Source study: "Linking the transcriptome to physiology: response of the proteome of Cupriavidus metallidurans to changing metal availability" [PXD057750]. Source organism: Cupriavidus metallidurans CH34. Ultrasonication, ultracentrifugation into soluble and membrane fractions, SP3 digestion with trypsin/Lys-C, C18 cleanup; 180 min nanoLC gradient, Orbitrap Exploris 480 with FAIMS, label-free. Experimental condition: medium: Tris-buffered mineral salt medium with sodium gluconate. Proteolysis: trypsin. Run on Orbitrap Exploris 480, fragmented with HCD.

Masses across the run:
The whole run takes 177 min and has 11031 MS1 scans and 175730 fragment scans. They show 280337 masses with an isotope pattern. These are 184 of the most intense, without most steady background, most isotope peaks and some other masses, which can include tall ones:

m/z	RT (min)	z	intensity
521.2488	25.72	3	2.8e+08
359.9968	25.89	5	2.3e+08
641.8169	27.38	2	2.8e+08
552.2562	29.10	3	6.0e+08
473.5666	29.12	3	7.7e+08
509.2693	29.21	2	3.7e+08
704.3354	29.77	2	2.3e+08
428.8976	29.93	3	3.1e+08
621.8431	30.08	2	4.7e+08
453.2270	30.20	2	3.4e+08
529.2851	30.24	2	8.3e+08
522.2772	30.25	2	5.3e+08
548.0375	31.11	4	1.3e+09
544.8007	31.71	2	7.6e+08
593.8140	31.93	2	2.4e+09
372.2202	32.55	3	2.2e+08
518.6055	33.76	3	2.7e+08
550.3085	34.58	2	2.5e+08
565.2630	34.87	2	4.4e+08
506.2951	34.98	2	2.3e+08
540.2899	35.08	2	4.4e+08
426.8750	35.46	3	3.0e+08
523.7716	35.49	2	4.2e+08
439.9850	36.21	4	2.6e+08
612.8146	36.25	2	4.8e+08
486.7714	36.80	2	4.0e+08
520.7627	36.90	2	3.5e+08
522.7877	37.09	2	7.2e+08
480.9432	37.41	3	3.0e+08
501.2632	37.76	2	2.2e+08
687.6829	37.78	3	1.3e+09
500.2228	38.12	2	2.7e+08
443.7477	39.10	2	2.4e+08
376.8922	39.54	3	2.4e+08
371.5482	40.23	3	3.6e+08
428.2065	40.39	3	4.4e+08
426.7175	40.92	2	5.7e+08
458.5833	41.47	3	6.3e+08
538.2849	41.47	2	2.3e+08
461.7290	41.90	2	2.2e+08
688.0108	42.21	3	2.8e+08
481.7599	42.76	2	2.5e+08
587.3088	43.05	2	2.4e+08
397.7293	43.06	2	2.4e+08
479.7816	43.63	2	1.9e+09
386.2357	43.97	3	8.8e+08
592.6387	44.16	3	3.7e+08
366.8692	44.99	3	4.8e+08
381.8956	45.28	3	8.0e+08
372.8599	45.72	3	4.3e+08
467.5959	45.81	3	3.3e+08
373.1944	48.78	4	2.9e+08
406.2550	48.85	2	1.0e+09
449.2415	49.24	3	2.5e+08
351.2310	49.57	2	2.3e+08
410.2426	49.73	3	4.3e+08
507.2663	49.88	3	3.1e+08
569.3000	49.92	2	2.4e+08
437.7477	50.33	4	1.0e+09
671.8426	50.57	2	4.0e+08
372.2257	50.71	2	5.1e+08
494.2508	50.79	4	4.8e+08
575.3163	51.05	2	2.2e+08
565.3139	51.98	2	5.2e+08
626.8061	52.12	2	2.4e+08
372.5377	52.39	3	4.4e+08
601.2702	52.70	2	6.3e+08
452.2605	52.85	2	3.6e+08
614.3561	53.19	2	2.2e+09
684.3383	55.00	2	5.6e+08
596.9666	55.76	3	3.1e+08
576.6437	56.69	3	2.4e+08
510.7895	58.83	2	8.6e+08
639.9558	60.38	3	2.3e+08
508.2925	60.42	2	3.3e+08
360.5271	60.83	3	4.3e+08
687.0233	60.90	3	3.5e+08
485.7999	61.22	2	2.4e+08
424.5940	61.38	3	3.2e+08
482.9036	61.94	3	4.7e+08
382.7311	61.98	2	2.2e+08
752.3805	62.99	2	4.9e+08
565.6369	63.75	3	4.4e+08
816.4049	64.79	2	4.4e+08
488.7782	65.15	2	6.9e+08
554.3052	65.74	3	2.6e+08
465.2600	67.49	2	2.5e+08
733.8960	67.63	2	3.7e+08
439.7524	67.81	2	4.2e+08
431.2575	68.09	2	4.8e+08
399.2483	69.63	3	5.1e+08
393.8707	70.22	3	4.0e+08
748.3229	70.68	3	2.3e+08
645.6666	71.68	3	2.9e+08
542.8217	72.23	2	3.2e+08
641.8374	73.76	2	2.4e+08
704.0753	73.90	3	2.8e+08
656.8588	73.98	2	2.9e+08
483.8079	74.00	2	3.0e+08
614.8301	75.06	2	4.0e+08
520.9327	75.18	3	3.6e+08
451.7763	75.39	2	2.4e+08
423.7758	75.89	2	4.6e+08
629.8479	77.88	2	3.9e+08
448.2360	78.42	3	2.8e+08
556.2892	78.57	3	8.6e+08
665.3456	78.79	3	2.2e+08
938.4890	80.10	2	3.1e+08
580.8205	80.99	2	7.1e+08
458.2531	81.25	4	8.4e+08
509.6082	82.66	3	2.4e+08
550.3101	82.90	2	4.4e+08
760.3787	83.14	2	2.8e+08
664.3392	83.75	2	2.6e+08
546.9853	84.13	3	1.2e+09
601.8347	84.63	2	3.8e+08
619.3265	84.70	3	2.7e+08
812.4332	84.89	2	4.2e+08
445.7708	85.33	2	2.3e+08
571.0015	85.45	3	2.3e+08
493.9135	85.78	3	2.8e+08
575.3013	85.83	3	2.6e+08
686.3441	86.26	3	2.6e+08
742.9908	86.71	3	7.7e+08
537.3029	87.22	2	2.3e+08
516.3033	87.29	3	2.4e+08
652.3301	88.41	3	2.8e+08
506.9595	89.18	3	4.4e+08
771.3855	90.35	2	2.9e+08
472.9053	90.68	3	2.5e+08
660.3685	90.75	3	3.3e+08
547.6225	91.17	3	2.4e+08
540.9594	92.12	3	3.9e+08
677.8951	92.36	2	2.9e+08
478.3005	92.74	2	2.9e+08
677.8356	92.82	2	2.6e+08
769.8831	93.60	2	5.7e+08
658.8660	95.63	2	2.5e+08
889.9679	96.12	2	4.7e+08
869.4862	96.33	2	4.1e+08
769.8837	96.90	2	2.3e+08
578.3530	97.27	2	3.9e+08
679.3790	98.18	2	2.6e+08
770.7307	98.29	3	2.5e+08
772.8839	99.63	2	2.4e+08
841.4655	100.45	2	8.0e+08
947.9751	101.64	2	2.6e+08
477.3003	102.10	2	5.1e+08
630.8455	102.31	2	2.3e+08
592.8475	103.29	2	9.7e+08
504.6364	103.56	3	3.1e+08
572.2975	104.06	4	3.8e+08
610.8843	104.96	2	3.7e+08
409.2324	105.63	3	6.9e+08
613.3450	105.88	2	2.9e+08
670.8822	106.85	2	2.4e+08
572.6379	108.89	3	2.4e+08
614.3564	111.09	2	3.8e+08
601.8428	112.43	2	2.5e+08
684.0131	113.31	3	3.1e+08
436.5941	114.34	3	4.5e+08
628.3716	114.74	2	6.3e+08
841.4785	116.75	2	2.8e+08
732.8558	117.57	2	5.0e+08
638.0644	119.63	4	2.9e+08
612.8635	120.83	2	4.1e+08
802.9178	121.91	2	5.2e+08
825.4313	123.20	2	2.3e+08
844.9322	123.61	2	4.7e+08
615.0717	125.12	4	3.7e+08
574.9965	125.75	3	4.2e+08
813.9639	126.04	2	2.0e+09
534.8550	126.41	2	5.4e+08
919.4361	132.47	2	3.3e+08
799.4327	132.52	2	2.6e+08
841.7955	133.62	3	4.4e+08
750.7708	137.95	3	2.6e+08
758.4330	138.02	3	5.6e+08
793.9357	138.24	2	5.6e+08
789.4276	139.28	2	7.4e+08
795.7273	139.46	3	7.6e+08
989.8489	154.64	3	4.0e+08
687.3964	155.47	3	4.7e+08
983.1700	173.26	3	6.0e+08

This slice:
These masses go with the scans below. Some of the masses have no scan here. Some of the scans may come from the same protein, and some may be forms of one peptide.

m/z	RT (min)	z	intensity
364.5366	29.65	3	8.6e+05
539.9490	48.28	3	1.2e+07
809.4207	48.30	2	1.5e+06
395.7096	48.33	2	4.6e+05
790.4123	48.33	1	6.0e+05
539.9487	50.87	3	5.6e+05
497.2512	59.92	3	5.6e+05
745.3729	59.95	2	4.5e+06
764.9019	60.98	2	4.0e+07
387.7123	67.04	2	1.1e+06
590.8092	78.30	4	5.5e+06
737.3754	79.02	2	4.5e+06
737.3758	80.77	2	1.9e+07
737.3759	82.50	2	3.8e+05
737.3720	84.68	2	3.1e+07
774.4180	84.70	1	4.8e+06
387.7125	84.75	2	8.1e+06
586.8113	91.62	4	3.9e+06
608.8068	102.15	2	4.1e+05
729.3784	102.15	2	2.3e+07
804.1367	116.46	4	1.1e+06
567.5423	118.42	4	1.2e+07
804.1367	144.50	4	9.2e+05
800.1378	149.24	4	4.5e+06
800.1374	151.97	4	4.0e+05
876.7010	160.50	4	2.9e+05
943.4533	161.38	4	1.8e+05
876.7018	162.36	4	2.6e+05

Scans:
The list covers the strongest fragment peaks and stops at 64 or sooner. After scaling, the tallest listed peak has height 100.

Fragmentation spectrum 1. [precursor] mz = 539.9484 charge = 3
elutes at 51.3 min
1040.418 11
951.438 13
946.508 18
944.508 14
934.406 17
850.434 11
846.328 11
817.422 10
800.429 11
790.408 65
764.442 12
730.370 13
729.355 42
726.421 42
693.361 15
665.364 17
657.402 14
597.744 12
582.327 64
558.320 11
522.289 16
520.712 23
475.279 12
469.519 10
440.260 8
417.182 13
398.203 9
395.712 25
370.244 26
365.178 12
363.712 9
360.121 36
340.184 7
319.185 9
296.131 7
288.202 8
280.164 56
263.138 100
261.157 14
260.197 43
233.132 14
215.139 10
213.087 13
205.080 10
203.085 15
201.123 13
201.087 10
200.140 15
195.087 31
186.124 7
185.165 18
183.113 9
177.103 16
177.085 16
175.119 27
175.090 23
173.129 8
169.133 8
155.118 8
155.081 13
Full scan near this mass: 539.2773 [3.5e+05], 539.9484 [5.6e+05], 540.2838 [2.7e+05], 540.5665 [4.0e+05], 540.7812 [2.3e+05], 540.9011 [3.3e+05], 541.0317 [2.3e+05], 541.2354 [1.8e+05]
Interpretation: KAGLPDM(ox)VPAM(ox)TINK, very high, 99%
Source protein: Acetyl-CoA acetyltransferase (Acetoacetyl-CoA thiolase) (phaA, Q1LNN6)
Matched peaks:
790.408 → y7+
582.327 → b6+
729.355 → b7+
360.121 → internal-PDM(ox)
370.244 → b4+
395.712 → y7++
665.364 → b7-CH4SO+
200.140 → b2+
693.361 → y6+
261.157 → y2+
417.182 → internal-PAM(ox)T
365.178 → b7++
475.279 → y4+
558.320 → y5-CH4SO+
363.712 → y7-CH4SO++
183.113 → b2-NH3+

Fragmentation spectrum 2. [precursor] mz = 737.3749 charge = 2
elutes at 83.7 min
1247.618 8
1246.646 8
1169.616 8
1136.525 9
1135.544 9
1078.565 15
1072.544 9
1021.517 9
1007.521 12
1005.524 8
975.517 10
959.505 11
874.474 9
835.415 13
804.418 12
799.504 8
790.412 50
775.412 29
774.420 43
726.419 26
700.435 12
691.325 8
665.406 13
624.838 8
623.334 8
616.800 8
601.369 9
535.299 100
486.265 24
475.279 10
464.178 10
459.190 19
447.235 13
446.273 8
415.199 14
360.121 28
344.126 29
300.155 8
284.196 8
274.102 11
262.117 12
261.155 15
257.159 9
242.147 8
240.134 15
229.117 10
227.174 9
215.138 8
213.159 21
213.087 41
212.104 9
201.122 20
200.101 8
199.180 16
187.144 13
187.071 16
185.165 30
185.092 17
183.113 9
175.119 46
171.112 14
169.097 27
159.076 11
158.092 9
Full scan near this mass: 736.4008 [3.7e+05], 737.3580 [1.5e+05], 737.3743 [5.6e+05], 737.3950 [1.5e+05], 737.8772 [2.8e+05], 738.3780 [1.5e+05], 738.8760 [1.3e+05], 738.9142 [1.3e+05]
Interpretation: AGLPDMVPAM(ox)TINK, low, 50% or AGLPDM(ox)VPAMTINK, low, 40%
Positional isomers that this scan does not fully resolve.
Source protein: Acetyl-CoA acetyltransferase (Acetoacetyl-CoA thiolase) (phaA, Q1LNN6)
Matched peaks under the best match:
790.412 → y7+
261.155 → y2+
475.279 → y4+
1135.544 → y10+
242.147 → b3+
616.800 → y11++

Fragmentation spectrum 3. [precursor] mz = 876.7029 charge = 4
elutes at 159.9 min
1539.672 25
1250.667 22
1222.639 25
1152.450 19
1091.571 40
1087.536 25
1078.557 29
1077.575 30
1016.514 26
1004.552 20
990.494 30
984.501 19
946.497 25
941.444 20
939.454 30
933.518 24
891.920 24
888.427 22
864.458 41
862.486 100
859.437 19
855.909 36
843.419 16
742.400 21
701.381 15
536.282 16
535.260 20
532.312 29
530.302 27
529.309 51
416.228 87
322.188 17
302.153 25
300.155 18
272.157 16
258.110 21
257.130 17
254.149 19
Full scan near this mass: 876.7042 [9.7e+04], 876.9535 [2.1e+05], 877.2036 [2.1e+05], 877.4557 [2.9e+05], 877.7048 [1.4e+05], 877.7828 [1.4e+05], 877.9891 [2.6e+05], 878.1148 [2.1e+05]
Interpretation: AVMLAANAIVAGEAEIVVAGGMENMSAAPHVLPGSR, high, 90%
Source protein: Acetyl-CoA acetyltransferase (Acetoacetyl-CoA thiolase) (phaA, Q1LNN6)
Matched peaks:
862.486 → y8+
416.228 → y4+
529.309 → y5+
855.909 → y17++
990.494 → y20++
302.153 → b3+
1222.639 → y12+
933.518 → y9+
258.110 → internal-AGE
742.400 → b8+
1004.552 → y10+

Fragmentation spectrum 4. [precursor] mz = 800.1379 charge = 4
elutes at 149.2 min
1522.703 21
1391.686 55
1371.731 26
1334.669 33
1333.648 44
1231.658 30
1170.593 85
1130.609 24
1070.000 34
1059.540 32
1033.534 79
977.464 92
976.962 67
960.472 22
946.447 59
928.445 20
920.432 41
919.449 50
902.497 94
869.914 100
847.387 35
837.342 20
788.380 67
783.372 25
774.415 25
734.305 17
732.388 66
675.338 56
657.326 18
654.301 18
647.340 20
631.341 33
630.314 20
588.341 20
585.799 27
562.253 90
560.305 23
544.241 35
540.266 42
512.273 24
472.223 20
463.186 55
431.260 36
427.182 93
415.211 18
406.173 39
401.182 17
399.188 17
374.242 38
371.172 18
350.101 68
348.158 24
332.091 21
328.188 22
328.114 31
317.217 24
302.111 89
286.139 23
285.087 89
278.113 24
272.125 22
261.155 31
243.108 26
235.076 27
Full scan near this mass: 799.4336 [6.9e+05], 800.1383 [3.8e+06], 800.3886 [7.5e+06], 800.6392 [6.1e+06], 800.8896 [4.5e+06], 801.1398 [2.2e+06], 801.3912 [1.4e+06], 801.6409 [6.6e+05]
Interpretation: LVDSM(ox)IVDGLWDVYNQYHMGITAENVAK, very high, 99%
Source protein: Acetyl-CoA acetyltransferase (Acetoacetyl-CoA thiolase) (phaA, Q1LNN6)
Matched peaks:
869.914 → y15++
902.497 → y9+
977.464 → y17++ isotope
562.253 → b5+
302.111 → internal-WD
1170.593 → y11+
1033.534 → y10+
350.101 → internal-DSM(ox)
976.962 → y17++
788.380 → y14++
732.388 → y7+
946.447 → b9+
675.338 → b6+
463.186 → internal-DSM(ox)I
919.449 → y16++
1333.648 → y12+
406.173 → internal-YNQ
431.260 → y4+
544.241 → b5-H2O+
1070.000 → y18++
631.341 → y6+
1059.540 → b10+
235.076 → internal-SM(ox)
585.799 → y11++
243.108 → internal-NQ
278.113 → internal-YN
317.217 → y3+
348.158 → internal-SM(ox)I
286.139 → internal-DGL
560.305 → y5+
328.188 → b3+
272.125 → internal-VDG
332.091 → internal-DSM(ox)-H2O
647.340 → a6+
928.445 → y24+++
657.326 → b6-H2O+
401.182 → internal-WDV

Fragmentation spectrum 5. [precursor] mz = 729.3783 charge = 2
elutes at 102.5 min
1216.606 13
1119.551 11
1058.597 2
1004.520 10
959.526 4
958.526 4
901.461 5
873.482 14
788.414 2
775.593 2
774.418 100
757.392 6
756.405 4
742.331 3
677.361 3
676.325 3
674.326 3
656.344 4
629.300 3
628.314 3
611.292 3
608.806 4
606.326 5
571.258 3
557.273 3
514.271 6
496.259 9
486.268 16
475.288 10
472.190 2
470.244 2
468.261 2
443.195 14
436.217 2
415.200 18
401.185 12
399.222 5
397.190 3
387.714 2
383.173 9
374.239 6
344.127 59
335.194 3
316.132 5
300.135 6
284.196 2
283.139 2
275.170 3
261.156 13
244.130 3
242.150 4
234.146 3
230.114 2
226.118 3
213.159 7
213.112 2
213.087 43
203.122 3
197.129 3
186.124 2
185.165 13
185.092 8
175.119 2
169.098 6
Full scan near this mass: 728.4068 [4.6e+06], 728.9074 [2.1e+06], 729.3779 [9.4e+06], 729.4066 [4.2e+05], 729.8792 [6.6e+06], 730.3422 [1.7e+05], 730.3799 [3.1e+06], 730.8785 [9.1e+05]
Interpretation: AGLPDMVPAMTINK, very high, 99%
Source protein: Acetyl-CoA acetyltransferase (Acetoacetyl-CoA thiolase) (phaA, Q1LNN6)
Matched peaks:
774.418 → y7+
344.127 → internal-PDM
213.087 → internal-PD
873.482 → y8+
443.195 → internal-PDMV
261.156 → y2+
1216.606 → y11+
401.185 → internal-PAMT
1119.551 → y10+
475.288 → y4+
1004.520 → y9+
185.092 → internal-PD-CO
514.271 → internal-PAMTI
300.135 → internal-PAM
169.098 → internal-PA
757.392 → y7-NH3+
374.239 → y3+
606.326 → y5+
656.344 → y12-H2O++
608.806 → y11++
756.405 → y7-H2O+
242.150 → b3+
677.361 → y6+
244.130 → y2-NH3+
197.129 → internal-VP
628.314 → internal-PAMTIN
387.714 → y7++
436.217 → b5-H2O+
Likely co-fragmented peptide: VLADVGLLGMPNAGK, 2+, precursor 727.91. Ions: b2+ 213.159, y3+ 275.170, b3+ 284.196, b4+ 399.222, y5+ 486.268, y7+ 674.326

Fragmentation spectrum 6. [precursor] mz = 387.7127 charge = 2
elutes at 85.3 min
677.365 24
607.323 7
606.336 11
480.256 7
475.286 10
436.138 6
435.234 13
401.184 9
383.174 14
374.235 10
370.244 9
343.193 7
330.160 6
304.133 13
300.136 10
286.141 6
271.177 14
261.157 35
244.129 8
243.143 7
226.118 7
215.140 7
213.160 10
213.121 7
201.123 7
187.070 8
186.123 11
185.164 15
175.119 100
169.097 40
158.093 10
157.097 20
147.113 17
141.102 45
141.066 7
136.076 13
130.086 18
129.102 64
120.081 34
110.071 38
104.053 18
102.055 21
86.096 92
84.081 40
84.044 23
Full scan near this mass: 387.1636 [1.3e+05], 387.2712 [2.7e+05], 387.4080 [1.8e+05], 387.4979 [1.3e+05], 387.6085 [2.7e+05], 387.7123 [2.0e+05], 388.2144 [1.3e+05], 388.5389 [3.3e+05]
Relative to scan 5, this peptide measures about 683.33 Da lighter. The peaks in common include scan 5's y2+, y3+, y4+, y5+ and y6+.
Interpretation: PAMTINK, very high, 99%
Source protein: Acetyl-CoA acetyltransferase (Acetoacetyl-CoA thiolase) (phaA, Q1LNN6)
Matched peaks:
86.096 → L/I immonium
129.102 → y1-H2O+
141.102 → a2+
169.097 → b2+
84.081 → K-NH3 immonium
261.157 → y2+
677.365 → y6+
130.086 → y1-NH3+
104.053 → M immonium
147.113 → y1+
383.174 → b4-H2O+
304.133 → internal-AMT
606.336 → y5+
300.136 → b3+
475.286 → y4+
374.235 → y3+
401.184 → b4+
244.129 → y2-NH3+
243.143 → y2-H2O+
215.140 → internal-TI

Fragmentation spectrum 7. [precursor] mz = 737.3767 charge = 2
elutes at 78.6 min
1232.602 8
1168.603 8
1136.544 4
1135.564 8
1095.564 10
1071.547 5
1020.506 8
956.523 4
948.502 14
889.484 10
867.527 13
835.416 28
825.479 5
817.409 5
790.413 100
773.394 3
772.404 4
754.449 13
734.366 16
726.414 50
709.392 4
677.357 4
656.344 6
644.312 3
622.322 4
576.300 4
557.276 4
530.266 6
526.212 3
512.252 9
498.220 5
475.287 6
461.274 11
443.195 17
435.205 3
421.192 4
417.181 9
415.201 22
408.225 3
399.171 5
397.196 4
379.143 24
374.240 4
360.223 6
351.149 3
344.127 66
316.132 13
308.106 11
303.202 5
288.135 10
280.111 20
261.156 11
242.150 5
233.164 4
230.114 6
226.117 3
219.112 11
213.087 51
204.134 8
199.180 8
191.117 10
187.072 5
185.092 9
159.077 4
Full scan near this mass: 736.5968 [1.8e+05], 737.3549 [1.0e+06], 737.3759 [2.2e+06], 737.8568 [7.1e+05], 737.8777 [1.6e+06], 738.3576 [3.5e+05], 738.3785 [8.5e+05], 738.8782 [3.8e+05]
Compared with scan 5, this peptide measures about 16.00 Da heavier. Recurring here: scan 5's b3+, y2+, y3+ and y4+. Moved by the same mass: scan 5's y5+ to 622.322, y7+ to 790.413, y8+ to 889.484, y11+ to 1232.602.
Interpretation: AGLPDMVPAM(ox)TINK, very high, 99%
Source protein: Acetyl-CoA acetyltransferase (Acetoacetyl-CoA thiolase) (phaA, Q1LNN6)
Matched peaks:
790.413 → y7+
344.127 → internal-PDM
726.414 → y7-CH4SO+
415.201 → internal-VPAM(ox)
443.195 → internal-PDMV
316.132 → internal-PAM(ox)
261.156 → y2+
889.484 → y8+
417.181 → internal-PAM(ox)T
1168.603 → y11-CH4SO+
1232.602 → y11+
475.287 → y4+
530.266 → internal-PAM(ox)TI
242.150 → b3+
1071.547 → y10-CH4SO+
825.479 → y8-CH4SO+
956.523 → y9-CH4SO+
374.240 → y3+
772.404 → y7-H2O+
622.322 → y5+
644.312 → internal-PAM(ox)TIN
773.394 → y7-NH3+
Likely co-fragmented peptide: FAC(cam)FITGTDTGVGK, 2+, precursor 737.35. Ions: y2+ 204.134, b2+ 219.112, y3+ 303.202, y4+ 360.223, b3+ 379.143, y5+ 461.274, b4+ 526.212, y6+ 576.300, y8+ 734.366, y9+ 835.416, y10+ 948.502, y11+ 1095.564

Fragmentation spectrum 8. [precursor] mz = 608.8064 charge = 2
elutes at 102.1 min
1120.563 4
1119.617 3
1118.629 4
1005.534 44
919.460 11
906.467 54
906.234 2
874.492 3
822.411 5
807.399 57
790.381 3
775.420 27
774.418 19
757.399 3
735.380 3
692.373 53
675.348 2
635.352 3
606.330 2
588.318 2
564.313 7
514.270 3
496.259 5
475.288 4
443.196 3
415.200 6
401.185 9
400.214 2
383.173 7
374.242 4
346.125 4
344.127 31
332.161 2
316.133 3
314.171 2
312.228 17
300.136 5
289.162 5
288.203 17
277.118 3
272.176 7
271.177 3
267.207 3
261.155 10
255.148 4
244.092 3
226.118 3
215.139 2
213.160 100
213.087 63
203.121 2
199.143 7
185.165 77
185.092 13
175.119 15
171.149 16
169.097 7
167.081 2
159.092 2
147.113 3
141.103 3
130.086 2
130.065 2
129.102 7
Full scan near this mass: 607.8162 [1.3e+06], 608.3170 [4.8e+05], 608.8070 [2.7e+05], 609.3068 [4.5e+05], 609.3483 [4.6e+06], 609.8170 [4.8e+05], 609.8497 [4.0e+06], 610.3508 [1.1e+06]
Compared with scan 5, this peptide measures about 241.14 Da lighter. The two peak together, so the shorter may have broken off the longer in the ion source. Recurring here: that scan's y2+, y3+, y4+, y5+ and y7+.
Interpretation: PDMVPAMTINK, very high, 99%
Source protein: Acetyl-CoA acetyltransferase (Acetoacetyl-CoA thiolase) (phaA, Q1LNN6)
Matched peaks:
213.087 → b2+
344.127 → b3+
774.418 → y7+
185.092 → a2+
261.155 → y2+
401.185 → internal-PAMT
129.102 → y1-H2O+
415.200 → a4+
300.136 → internal-PAM
374.242 → y3+
475.288 → y4+
147.113 → y1+
316.133 → a3+
443.196 → b4+
757.399 → y7-NH3+
514.270 → internal-PAMTI
130.086 → y1-NH3+
606.330 → y5+
588.318 → y5-H2O+

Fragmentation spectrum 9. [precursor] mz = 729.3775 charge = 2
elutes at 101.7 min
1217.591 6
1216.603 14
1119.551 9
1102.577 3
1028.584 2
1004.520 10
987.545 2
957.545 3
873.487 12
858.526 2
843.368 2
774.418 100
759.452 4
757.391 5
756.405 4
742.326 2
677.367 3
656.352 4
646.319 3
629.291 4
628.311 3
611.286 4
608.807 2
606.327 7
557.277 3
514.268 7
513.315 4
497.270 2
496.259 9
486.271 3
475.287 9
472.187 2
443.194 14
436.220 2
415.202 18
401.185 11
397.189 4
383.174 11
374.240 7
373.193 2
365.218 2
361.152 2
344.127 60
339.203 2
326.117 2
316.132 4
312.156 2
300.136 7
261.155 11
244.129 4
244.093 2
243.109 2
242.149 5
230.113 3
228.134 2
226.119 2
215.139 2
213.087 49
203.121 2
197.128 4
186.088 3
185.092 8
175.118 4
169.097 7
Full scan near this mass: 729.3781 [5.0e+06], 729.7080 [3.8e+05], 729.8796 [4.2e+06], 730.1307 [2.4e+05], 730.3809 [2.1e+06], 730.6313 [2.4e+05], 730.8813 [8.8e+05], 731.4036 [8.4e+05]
The same precursor as scan 5. Recurring here: scan 5's y5+, y6+, y7+, y8+, y9+, y10+, y11+ and y11++.
Interpretation: AGLPDMVPAMTINK, very high, 99%
Source protein: Acetyl-CoA acetyltransferase (Acetoacetyl-CoA thiolase) (phaA, Q1LNN6)
Matched peaks:
774.418 → y7+
344.127 → internal-PDM
213.087 → internal-PD
1216.603 → y11+
443.194 → internal-PDMV
873.487 → y8+
261.155 → y2+
401.185 → internal-PAMT
1004.520 → y9+
1119.551 → y10+
475.287 → y4+
185.092 → internal-PD-CO
300.136 → internal-PAM
374.240 → y3+
169.097 → internal-PA
514.268 → internal-PAMTI
606.327 → y5+
242.149 → b3+
757.391 → y7-NH3+
756.405 → y7-H2O+
244.129 → y2-NH3+
611.286 → internal-PDMVPA
197.128 → internal-VP
628.311 → internal-PAMTIN
677.367 → y6+
608.807 → y11++
339.203 → b4+
215.139 → internal-TI
436.220 → b5-H2O+
228.134 → internal-IN

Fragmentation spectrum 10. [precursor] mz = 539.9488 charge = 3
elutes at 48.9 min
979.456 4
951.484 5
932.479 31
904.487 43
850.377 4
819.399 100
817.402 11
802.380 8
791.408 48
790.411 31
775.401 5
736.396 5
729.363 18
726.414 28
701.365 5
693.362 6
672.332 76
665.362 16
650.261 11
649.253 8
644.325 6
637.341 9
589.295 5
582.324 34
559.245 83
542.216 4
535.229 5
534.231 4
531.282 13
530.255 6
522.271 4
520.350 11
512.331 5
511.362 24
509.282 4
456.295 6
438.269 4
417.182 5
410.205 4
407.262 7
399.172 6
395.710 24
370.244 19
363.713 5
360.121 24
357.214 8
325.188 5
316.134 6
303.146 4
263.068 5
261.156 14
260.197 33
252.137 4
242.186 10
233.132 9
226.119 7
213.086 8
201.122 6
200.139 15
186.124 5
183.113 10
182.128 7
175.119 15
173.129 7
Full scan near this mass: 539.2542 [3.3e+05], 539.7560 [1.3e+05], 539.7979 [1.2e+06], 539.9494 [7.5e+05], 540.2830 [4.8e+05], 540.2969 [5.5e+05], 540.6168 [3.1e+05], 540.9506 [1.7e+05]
The same precursor as scan 1, but 2 min earlier. Recurring here: that scan's b2+, b4+, b6+, b7+, y2+, y6+, y7+ and y7++.
Interpretation: KAGLPDM(ox)VPAM(ox)TINK, very high, 99%
Source protein: Acetyl-CoA acetyltransferase (Acetoacetyl-CoA thiolase) (phaA, Q1LNN6)
Matched peaks:
672.332 → y12-H2O++
582.324 → b6+
790.411 → y7+
726.414 → y7-CH4SO+
360.121 → internal-PDM(ox)
395.710 → y7++
370.244 → b4+
729.363 → b7+
665.362 → b7-CH4SO+
200.139 → b2+
261.156 → y2+
183.113 → b2-NH3+
357.214 → y3-NH3+
182.128 → b2-H2O+
693.362 → y6+
316.134 → internal-PAM(ox)
417.182 → internal-PAM(ox)T
701.365 → a7+
363.713 → y7-CH4SO++

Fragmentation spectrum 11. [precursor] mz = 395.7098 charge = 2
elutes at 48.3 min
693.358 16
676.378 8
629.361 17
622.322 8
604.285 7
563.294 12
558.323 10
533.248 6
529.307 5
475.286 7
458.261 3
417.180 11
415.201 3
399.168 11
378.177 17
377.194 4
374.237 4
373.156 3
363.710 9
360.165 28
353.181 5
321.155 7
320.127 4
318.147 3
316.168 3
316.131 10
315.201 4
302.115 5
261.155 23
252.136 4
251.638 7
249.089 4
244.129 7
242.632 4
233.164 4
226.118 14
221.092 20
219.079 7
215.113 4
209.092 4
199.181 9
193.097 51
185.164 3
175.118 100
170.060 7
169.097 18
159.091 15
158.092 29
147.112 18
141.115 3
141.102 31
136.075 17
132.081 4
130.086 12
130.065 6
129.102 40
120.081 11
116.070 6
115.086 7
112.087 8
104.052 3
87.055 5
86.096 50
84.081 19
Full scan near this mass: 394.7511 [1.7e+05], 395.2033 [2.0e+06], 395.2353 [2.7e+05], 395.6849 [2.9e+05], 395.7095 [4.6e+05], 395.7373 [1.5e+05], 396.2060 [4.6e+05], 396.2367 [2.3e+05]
Against scan 6, this peptide measures about 15.99 Da heavier. Shared peaks include that scan's b2+, y1+, y2+, y3+ and y4+. Moved by the same mass: that scan's b3+ to 316.131, b4+ to 417.180, y5+ to 622.322, y6+ to 693.358.
Interpretation: PAM(ox)TINK, very high, 99%
Source protein: Acetyl-CoA acetyltransferase (Acetoacetyl-CoA thiolase) (phaA, Q1LNN6)
Matched peaks:
86.096 → L/I immonium
129.102 → y1-H2O+
141.102 → a2+
261.155 → y2+
84.081 → K-NH3 immonium
169.097 → b2+
147.112 → y1+
629.361 → y6-CH4SO+
693.358 → y6+
130.086 → y1-NH3+
417.180 → b4+
399.168 → b4-H2O+
558.323 → y5-CH4SO+
316.131 → b3+
363.710 → precursor-CH4SO++
622.322 → y5+
475.286 → y4+
244.129 → y2-NH3+
302.115 → internal-AM(ox)T-H2O
87.055 → N immonium
353.181 → b4-CH4SO+
374.237 → y3+
320.127 → internal-AM(ox)T
252.136 → b3-CH4SO+
458.261 → y4-NH3+
104.052 → M immonium

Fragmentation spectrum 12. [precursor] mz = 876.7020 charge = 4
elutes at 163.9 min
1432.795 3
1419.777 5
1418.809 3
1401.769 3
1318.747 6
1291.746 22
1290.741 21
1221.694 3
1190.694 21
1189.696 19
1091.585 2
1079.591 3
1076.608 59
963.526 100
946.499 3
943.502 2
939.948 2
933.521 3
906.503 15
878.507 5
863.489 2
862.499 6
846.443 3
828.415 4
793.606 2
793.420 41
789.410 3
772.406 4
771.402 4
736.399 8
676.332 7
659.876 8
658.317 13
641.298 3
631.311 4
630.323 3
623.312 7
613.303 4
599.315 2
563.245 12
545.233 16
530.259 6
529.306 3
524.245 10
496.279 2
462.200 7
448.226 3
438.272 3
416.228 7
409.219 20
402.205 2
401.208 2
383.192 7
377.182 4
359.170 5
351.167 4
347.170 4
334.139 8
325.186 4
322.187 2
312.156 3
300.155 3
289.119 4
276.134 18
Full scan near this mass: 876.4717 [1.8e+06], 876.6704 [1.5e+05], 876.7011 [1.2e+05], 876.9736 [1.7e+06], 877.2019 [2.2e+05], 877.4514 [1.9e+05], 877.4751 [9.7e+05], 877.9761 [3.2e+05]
Same precursor as scan 3, but 4 min later. Recurring here: that scan's y4+, y5+, y8+ and y9+.
Interpretation: AVMLAANAIVAGEAEIVVAGGMENMSAAPHVLPGSR, low, 60% or other, low, 40%
Source protein: Acetyl-CoA acetyltransferase (Acetoacetyl-CoA thiolase) (phaA, Q1LNN6), if the peptide is right
Matched peaks:
416.228 → y4+
862.499 → y8+
529.306 → y5+
933.521 → y9+
1091.585 → y11+
Likely co-fragmented peptide: DAFQTLIGLGLVDSFR, 2+, precursor 876.47. Ions: y2+ 322.187, b3+ 334.139, y3+ 409.219, y4+ 524.245, b5+ 563.245, y5+ 623.312, y6+ 736.399, b7+ 789.410, y7+ 793.420, y8+ 906.503, y9+ 963.526, y10+ 1076.608, y12+ 1290.741

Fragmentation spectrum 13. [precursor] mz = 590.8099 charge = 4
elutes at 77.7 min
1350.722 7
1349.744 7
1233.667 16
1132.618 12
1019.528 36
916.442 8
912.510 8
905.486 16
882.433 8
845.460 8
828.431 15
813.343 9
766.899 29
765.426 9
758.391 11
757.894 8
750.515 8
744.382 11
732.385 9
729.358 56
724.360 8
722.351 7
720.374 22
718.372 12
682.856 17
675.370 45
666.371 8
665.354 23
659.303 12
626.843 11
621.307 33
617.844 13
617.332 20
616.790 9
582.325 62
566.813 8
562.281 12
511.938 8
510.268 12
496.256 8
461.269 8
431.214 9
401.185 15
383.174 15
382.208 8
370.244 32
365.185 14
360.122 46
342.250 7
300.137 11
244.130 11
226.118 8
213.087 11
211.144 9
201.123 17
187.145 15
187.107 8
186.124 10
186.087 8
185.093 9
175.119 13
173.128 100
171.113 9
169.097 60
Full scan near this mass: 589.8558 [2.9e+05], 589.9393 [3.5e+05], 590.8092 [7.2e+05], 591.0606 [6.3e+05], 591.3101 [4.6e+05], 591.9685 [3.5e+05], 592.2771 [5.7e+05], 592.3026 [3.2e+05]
Compared with scan 10, this peptide measures about 742.39 Da heavier. The peaks in common include that scan's b4+, b6+ and b7+. Shifted by that mass, divided by the ion's charge: scan 10's y7++ to 766.899 (y14++ here).
Interpretation: KAGLPDM(ox)VPAMTINK(cam)VC(cam)GSGLK, high, 90%
Source protein: Acetyl-CoA acetyltransferase (Acetoacetyl-CoA thiolase) (phaA, Q1LNN6)
Matched peaks:
582.325 → b6+
729.358 → b7+
360.122 → internal-PDM(ox)
1019.528 → y9+
621.307 → y6+
370.244 → b4+
766.899 → y14++
720.374 → y7+
617.332 → y11++
682.856 → y12++
905.486 → y8+
1233.667 → y11+
401.185 → internal-PAMT
828.431 → b8+
365.185 → b7++
1132.618 → y10+
510.268 → y9++
718.372 → y13++
758.391 → y14-NH3++
300.137 → internal-PAM
566.813 → y10++
461.269 → y5+
757.894 → y14-H2O++
342.250 → a4+

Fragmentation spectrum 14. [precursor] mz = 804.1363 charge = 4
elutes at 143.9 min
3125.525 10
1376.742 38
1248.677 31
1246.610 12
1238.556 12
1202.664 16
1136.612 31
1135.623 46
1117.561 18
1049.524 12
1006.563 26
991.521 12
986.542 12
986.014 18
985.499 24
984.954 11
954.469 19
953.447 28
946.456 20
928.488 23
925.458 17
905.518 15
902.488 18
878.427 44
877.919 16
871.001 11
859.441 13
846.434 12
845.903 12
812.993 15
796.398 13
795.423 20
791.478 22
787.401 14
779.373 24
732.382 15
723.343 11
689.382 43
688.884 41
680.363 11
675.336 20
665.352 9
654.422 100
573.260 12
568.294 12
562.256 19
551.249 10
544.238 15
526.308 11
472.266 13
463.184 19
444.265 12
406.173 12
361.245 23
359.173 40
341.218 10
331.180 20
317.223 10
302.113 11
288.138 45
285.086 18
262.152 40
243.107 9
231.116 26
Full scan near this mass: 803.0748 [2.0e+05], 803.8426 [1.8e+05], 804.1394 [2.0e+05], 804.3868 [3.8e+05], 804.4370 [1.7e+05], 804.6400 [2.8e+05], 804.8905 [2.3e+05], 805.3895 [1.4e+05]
Against scan 4, this peptide measures about 15.99 Da heavier. The peaks in common include scan 4's b5+, b6+, b9+, y3+, y7+ and y9+. Shifted by that mass, divided by the ion's charge: that scan's y10+ to 1049.524, y15++ to 877.919, y17++ to 984.954.
Interpretation: LVDSM(ox)IVDGLWDVYNQYHM(ox)GITAENVAK, high, 90%
Source protein: Acetyl-CoA acetyltransferase (Acetoacetyl-CoA thiolase) (phaA, Q1LNN6)
Matched peaks:
946.456 → b9+
675.336 → b6+
562.256 → b5+
902.488 → y9+
877.919 → y15++
544.238 → b5-H2O+
732.382 → y7+
1049.524 → y10+
984.954 → y17++
317.223 → y3+

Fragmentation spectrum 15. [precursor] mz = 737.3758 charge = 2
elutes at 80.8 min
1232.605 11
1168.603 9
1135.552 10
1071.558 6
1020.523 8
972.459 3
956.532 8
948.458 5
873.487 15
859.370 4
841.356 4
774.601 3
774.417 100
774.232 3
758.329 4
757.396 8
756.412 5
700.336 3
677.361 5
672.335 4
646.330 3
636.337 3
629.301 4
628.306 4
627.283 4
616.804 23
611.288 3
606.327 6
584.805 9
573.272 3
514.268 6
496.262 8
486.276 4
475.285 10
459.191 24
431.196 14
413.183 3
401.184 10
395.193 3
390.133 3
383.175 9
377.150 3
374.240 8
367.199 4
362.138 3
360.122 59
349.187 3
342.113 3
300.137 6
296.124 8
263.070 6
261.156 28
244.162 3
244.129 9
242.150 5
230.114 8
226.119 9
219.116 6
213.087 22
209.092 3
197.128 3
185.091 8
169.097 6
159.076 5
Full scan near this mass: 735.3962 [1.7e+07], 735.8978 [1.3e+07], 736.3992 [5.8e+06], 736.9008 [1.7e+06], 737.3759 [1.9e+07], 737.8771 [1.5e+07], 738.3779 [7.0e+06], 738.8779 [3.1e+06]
Same precursor as scan 7, but 2 min later. A modification may sit on another residue here, which would move the fragments between the two sites. Shared peaks include scan 7's b3+, y2+, y3+, y4+ and y11+.
Interpretation: AGLPDM(ox)VPAMTINK, very high, 99%
Source protein: Acetyl-CoA acetyltransferase (Acetoacetyl-CoA thiolase) (phaA, Q1LNN6)
Matched peaks:
774.417 → y7+
360.122 → internal-PDM(ox)
261.156 → y2+
459.191 → internal-PDM(ox)V
616.804 → y11++
213.087 → internal-PD
873.487 → y8+
1232.605 → y11+
475.285 → y4+
1135.552 → y10+
401.184 → internal-PAMT
584.805 → y11-CH4SO++
1168.603 → y11-CH4SO+
244.129 → y2-NH3+
757.396 → y7-NH3+
185.091 → internal-PD-CO
1020.523 → y9+
374.240 → y3+
300.137 → internal-PAM
514.268 → internal-PAMTI
606.327 → y5+
263.070 → internal-DM(ox)
169.097 → internal-PA
242.150 → b3+
677.361 → y6+
756.412 → y7-H2O+
627.283 → internal-PDM(ox)VPA
672.335 → a7+
197.128 → internal-VP
636.337 → b7-CH4SO+
362.138 → internal-DM(ox)V
700.336 → b7+

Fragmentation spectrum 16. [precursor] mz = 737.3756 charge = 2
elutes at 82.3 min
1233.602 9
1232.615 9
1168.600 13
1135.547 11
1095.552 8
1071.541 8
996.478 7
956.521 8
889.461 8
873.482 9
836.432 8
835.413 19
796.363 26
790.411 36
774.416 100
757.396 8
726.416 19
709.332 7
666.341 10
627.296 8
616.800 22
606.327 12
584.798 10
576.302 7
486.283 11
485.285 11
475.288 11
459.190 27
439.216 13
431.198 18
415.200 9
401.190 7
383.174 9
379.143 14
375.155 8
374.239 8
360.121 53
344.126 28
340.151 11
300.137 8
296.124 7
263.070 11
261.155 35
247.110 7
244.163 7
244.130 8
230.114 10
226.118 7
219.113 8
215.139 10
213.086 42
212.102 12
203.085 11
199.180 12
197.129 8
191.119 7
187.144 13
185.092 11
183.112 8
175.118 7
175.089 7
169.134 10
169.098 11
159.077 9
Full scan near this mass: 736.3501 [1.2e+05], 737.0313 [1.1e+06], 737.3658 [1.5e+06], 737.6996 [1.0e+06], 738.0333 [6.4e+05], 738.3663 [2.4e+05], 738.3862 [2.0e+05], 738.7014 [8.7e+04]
The same precursor as scan 15, but 2 min later. Shared peaks include that scan's y2+, y3+, y4+, y5+, y7+, y8+, y10+ and y11++.
Interpretation: AGLPDM(ox)VPAMTINK, very high, 99%
Source protein: Acetyl-CoA acetyltransferase (Acetoacetyl-CoA thiolase) (phaA, Q1LNN6)
Matched peaks:
774.416 → y7+
360.121 → internal-PDM(ox)
261.155 → y2+
459.190 → internal-PDM(ox)V
616.800 → y11++
1168.600 → y11-CH4SO+
606.327 → y5+
1135.547 → y10+
475.288 → y4+
873.482 → y8+
415.200 → internal-M(ox)VPA
300.137 → internal-PAM
1071.541 → y10-CH4SO+
956.521 → y9-CH4SO+
757.396 → y7-NH3+
374.239 → y3+
244.130 → y2-NH3+

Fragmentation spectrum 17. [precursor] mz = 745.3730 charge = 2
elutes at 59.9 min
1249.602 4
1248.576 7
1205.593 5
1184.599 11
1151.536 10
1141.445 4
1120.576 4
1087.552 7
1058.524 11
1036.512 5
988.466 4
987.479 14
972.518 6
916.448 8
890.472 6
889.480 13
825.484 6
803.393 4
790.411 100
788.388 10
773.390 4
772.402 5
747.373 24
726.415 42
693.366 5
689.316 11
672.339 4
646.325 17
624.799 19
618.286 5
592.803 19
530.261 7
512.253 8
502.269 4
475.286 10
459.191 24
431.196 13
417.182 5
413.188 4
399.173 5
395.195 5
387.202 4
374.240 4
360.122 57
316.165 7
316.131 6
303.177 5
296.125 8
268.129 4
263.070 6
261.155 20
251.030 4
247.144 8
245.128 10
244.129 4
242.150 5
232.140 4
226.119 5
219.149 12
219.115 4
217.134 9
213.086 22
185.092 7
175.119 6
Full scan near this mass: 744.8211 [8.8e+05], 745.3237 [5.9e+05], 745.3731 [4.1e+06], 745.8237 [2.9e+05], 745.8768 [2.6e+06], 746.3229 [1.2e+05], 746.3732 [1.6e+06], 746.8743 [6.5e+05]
Against scan 7, this peptide measures about 15.99 Da heavier. The peaks in common include scan 7's b3+, y2+, y3+, y4+, y7+ and y8+. Shifted by that mass: that scan's y11+ to 1248.576.
Interpretation: AGLPDM(ox)VPAM(ox)TINK, very high, 99%
Source protein: Acetyl-CoA acetyltransferase (Acetoacetyl-CoA thiolase) (phaA, Q1LNN6)
Matched peaks:
790.411 → y7+
360.122 → internal-PDM(ox)
726.415 → y7-CH4SO+
459.191 → internal-PDM(ox)V
261.155 → y2+
624.799 → y11++
592.803 → y11-CH4SO++
889.480 → y8+
1184.599 → y11-CH4SO+
1151.536 → y10+
475.286 → y4+
530.261 → internal-PAM(ox)TI
1248.576 → y11+
316.131 → internal-PAM(ox)
825.484 → y8-CH4SO+
972.518 → y9-CH4SO+
1036.512 → y9+
693.366 → y6+
417.182 → internal-PAM(ox)T
242.150 → b3+
772.402 → y7-H2O+
773.390 → y7-NH3+
244.129 → y2-NH3+
387.202 → y7-NH3++
374.240 → y3+
672.339 → y12-H2O++

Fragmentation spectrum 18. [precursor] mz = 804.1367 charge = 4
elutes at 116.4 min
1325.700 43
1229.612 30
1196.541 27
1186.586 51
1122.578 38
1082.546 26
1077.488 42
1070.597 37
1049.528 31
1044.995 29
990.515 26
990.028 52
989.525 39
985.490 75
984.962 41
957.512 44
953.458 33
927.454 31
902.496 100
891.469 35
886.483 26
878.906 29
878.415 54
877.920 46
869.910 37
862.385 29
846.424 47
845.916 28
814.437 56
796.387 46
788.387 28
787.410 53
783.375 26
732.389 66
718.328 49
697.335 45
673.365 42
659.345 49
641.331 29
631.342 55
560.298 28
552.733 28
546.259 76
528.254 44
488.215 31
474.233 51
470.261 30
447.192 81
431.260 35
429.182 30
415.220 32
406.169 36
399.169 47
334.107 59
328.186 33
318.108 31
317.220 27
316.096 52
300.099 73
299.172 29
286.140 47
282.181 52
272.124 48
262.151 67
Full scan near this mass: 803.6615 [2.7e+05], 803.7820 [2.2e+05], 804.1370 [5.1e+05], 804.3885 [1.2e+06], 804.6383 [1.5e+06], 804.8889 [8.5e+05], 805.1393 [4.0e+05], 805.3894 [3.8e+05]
The same precursor as scan 14, but 27 min earlier. A modification may sit on another residue here, which would move the fragments between the two sites. The peaks in common include scan 14's y3+, y7+, y9+, y10+, y15++ and y17++.
Interpretation: LVDSMIVDGLW(ox)DVYNQYHM(ox)GITAENVAK, high, 90% or LVDSM(ox)IVDGLWDVYNQYHM(ox)GITAENVAK, very low, 10%
Positional isomers that this scan does not fully resolve.
Source protein: Acetyl-CoA acetyltransferase (Acetoacetyl-CoA thiolase) (phaA, Q1LNN6)
Matched peaks under the best match:
902.496 → y9+
447.192 → internal-DSMI
546.259 → b5+
732.389 → y7+
334.107 → internal-DSM
631.342 → y6+
878.415 → y15++ isotope
316.096 → internal-DSM-H2O
1186.586 → y11+
659.345 → b6+
272.124 → internal-VDG
846.424 → y15-CH4SO++ isotope
286.140 → internal-DGL
796.387 → y14++
877.920 → y15++
528.254 → b5-H2O+
1077.488 → y18-NH3++
984.962 → y17++
431.260 → y4+
328.186 → b3+
415.220 → b4+
927.454 → y16++
1049.528 → y10+
488.215 → internal-DGLW(ox)
641.331 → b6-H2O+
845.916 → y15-CH4SO++
560.298 → y5+
317.220 → y3+

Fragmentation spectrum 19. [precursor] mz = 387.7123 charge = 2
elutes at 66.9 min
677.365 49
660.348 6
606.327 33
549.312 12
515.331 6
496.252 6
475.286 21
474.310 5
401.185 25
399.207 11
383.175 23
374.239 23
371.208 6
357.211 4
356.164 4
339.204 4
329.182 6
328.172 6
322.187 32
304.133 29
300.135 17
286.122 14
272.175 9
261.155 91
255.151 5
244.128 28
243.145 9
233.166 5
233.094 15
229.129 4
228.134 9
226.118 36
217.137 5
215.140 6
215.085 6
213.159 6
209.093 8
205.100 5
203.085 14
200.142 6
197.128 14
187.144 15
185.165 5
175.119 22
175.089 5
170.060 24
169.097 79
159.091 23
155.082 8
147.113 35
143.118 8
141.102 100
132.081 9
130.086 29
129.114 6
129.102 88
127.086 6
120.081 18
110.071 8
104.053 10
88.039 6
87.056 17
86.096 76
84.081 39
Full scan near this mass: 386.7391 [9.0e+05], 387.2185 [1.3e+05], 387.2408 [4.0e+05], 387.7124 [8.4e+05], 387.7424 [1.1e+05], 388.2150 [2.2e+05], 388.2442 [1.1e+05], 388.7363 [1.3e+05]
The same precursor as scan 6, but 18 min earlier. Shared peaks include scan 6's b3+, b4+, y1+, y2+, y3+, y4+, y5+ and y6+.
Interpretation: PAMTINK, very high, 99%
Source protein: Acetyl-CoA acetyltransferase (Acetoacetyl-CoA thiolase) (phaA, Q1LNN6)
Matched peaks:
141.102 → a2+
261.155 → y2+
129.102 → y1-H2O+
169.097 → b2+
86.096 → L/I immonium
677.365 → y6+
84.081 → K-NH3 immonium
147.113 → y1+
606.327 → y5+
130.086 → y1-NH3+
304.133 → internal-AMT
244.128 → y2-NH3+
401.185 → b4+
383.175 → b4-H2O+
374.239 → y3+
475.286 → y4+
87.056 → N immonium
300.135 → b3+
187.144 → internal-TI-CO
233.094 → internal-MT
203.085 → internal-AM
286.122 → internal-AMT-H2O
197.128 → internal-TI-H2O
104.053 → M immonium
243.145 → y2-H2O+
228.134 → internal-IN
215.085 → internal-MT-H2O
215.140 → internal-TI
329.182 → internal-TIN
205.100 → internal-MT-CO
175.089 → internal-AM-CO
357.211 → y3-NH3+

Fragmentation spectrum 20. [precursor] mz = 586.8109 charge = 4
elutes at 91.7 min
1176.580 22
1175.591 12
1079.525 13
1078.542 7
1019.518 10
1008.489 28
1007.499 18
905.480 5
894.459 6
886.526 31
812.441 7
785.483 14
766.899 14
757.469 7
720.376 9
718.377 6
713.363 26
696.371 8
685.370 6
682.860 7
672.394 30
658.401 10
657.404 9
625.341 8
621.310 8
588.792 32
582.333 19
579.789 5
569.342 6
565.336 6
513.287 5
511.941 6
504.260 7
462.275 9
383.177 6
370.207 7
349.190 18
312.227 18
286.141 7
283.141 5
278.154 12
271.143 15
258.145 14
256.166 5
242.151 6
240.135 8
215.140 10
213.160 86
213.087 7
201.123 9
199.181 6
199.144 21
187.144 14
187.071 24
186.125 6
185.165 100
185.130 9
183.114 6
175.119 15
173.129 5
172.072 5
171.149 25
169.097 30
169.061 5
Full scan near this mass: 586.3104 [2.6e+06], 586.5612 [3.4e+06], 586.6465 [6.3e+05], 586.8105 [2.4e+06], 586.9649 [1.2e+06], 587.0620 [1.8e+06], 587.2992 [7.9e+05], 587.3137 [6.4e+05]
Interpretation: KAGLPDMVPAMTINK(cam)VC(cam)GSGLK, low, 40% or other, low, 60%
Source protein: Acetyl-CoA acetyltransferase (Acetoacetyl-CoA thiolase) (phaA, Q1LNN6), if the peptide is right
Matched peaks:
713.363 → b7+
582.333 → b6+
766.899 → y14++
1019.518 → y9+
720.376 → y7+
621.310 → y6+
240.135 → b3-NH3+
682.860 → y12++
812.441 → b8+
685.370 → a7+
183.114 → b2-NH3+
718.377 → y13++
905.480 → y8+

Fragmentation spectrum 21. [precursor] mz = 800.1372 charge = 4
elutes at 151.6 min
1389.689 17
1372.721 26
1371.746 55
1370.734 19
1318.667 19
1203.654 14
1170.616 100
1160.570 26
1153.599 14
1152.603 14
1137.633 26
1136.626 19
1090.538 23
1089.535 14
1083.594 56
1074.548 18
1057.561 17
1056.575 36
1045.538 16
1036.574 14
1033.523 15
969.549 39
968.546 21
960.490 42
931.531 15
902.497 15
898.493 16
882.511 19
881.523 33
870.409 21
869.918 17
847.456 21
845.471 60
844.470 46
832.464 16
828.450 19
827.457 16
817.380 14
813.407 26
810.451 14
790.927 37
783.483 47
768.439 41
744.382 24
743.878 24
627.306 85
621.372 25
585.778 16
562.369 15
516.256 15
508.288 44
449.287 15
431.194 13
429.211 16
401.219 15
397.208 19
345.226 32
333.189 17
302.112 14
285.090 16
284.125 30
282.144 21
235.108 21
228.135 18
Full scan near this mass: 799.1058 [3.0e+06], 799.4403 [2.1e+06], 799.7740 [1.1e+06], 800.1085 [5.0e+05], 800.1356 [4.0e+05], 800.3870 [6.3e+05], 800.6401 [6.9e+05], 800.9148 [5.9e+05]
The same precursor as scan 4, but 2 min later. Recurring here: scan 4's y9+, y10+, y11+ and y15++.
Interpretation: LVDSM(ox)IVDGLWDVYNQYHMGITAENVAK, low, 60% or other, low, 40%
Source protein: Acetyl-CoA acetyltransferase (Acetoacetyl-CoA thiolase) (phaA, Q1LNN6), if the peptide is right
Matched peaks:
1170.616 → y11+
845.471 → y8+
1318.667 → y23++
397.208 → b4-H2O+
828.450 → y8-NH3+
869.918 → y15++
827.457 → y8-H2O+
902.497 → y9+
1033.523 → y10+
1153.599 → y11-H2O+ isotope
1152.603 → y11-H2O+

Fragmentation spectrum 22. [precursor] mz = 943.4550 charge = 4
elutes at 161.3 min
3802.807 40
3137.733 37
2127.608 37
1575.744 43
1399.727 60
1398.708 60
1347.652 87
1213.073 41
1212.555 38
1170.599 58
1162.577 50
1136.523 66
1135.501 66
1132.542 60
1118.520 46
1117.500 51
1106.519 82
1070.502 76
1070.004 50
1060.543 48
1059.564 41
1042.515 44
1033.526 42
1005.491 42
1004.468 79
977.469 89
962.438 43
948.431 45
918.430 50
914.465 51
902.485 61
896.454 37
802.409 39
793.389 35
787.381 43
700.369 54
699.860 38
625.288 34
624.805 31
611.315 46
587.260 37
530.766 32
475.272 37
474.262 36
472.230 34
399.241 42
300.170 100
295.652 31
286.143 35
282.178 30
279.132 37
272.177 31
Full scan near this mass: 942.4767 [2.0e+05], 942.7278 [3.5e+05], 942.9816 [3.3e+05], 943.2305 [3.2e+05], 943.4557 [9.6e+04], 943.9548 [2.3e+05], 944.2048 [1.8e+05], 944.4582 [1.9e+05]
Interpretation: MGDTK(cam)LVDSMIVDGLWDVYNQYHMGITAENVAK, very low, 30% or other, moderate, 70%
Source protein: Acetyl-CoA acetyltransferase (Acetoacetyl-CoA thiolase) (phaA, Q1LNN6), if the peptide is right
Matched peaks:
1347.652 → b12+
1004.468 → b9+
1070.502 → y18++ isotope
1135.501 → b10+
902.485 → y9+
1170.599 → y11+
1117.500 → b10-H2O+
1070.004 → y18++
1575.744 → y14+
1033.526 → y10+
802.409 → b7+
1212.555 → y21++
624.805 → b11++

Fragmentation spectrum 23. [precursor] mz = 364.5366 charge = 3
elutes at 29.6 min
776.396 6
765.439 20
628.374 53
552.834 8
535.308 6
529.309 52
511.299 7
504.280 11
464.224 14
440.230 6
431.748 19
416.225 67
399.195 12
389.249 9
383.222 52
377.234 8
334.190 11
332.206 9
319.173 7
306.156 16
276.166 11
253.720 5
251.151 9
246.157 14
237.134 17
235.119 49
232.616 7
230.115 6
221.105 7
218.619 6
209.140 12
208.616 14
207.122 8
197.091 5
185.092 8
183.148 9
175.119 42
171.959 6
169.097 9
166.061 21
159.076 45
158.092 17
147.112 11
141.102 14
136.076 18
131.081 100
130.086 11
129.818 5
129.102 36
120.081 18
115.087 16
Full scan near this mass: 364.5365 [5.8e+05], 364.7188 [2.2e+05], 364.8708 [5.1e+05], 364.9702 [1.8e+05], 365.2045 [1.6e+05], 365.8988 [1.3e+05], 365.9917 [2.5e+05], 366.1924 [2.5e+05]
Interpretation: SAAPHVLPGSR, very high, 99%
Source protein: Acetyl-CoA acetyltransferase (Acetoacetyl-CoA thiolase) (phaA, Q1LNN6)
Matched peaks:
131.081 → a2+
416.225 → y4+
628.374 → y6+
529.309 → y5+
383.222 → y7++
235.119 → internal-PH
159.076 → b2+
175.119 → y1+
765.439 → y7+
431.748 → y8++
237.134 → internal-HV
158.092 → y1-NH3+
306.156 → internal-APH
141.102 → internal-AP-CO
464.224 → b5+
208.616 → y4++
209.140 → internal-HV-CO
399.195 → y4-NH3+
334.190 → internal-PHV
169.097 → internal-AP
207.122 → internal-PH-CO
511.299 → y5-H2O+
319.173 → y3+
232.616 → b5++
230.115 → b3+

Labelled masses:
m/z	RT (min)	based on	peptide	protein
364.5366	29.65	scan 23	SAAPHVLPGSR	phaA
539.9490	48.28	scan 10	KAGLPDM(ox)VPAM(ox)TINK	phaA
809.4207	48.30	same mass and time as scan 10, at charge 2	KAGLPDM(ox)VPAM(ox)TINK	phaA
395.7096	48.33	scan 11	PAM(ox)TINK	phaA
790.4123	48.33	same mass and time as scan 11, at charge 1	PAM(ox)TINK	phaA
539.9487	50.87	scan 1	KAGLPDM(ox)VPAM(ox)TINK	phaA
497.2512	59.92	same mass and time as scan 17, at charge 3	AGLPDM(ox)VPAM(ox)TINK	phaA
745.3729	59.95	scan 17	AGLPDM(ox)VPAM(ox)TINK	phaA
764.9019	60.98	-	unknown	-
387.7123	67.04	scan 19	PAMTINK	phaA
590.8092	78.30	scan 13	KAGLPDM(ox)VPAMTINK(cam)VC(cam)GSGLK	phaA
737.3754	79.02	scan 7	AGLPDMVPAM(ox)TINK	phaA
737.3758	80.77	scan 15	AGLPDM(ox)VPAMTINK	phaA
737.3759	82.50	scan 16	AGLPDM(ox)VPAMTINK	phaA
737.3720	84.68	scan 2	AGLPDMVPAM(ox)TINK (site uncertain)	phaA
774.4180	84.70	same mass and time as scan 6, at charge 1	PAMTINK	phaA
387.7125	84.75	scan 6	PAMTINK	phaA
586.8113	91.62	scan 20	KAGLPDMVPAMTINK(cam)VC(cam)GSGLK (only a guess)	phaA, if the peptide is right
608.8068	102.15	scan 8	PDMVPAMTINK	phaA
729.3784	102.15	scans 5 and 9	AGLPDMVPAMTINK	phaA
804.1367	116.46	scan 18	LVDSMIVDGLW(ox)DVYNQYHM(ox)GITAENVAK (site uncertain)	phaA
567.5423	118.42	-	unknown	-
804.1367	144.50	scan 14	LVDSM(ox)IVDGLWDVYNQYHM(ox)GITAENVAK	phaA
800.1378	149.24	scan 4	LVDSM(ox)IVDGLWDVYNQYHMGITAENVAK	phaA
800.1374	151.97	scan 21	LVDSM(ox)IVDGLWDVYNQYHMGITAENVAK (uncertain)	phaA, if the peptide is right
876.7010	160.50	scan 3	AVMLAANAIVAGEAEIVVAGGMENMSAAPHVLPGSR	phaA
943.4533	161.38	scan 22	MGDTK(cam)LVDSMIVDGLWDVYNQYHMGITAENVAK (only a guess)	phaA, if the peptide is right
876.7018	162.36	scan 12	AVMLAANAIVAGEAEIVVAGGMENMSAAPHVLPGSR (uncertain)	phaA, if the peptide is right

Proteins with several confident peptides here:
- Scans 1, 2, 3, 4, 5, 6, 7, 8, 9, 10, 11, 13, 14, 15, 16, 17, 18, 19 and 23: 8 peptides of Acetyl-CoA acetyltransferase (Acetoacetyl-CoA thiolase) (phaA, Q1LNN6). These scans cover residues 72-129 and 139-166 of its 393 residues. Scans 12, 20, 21 and 22 may belong here too.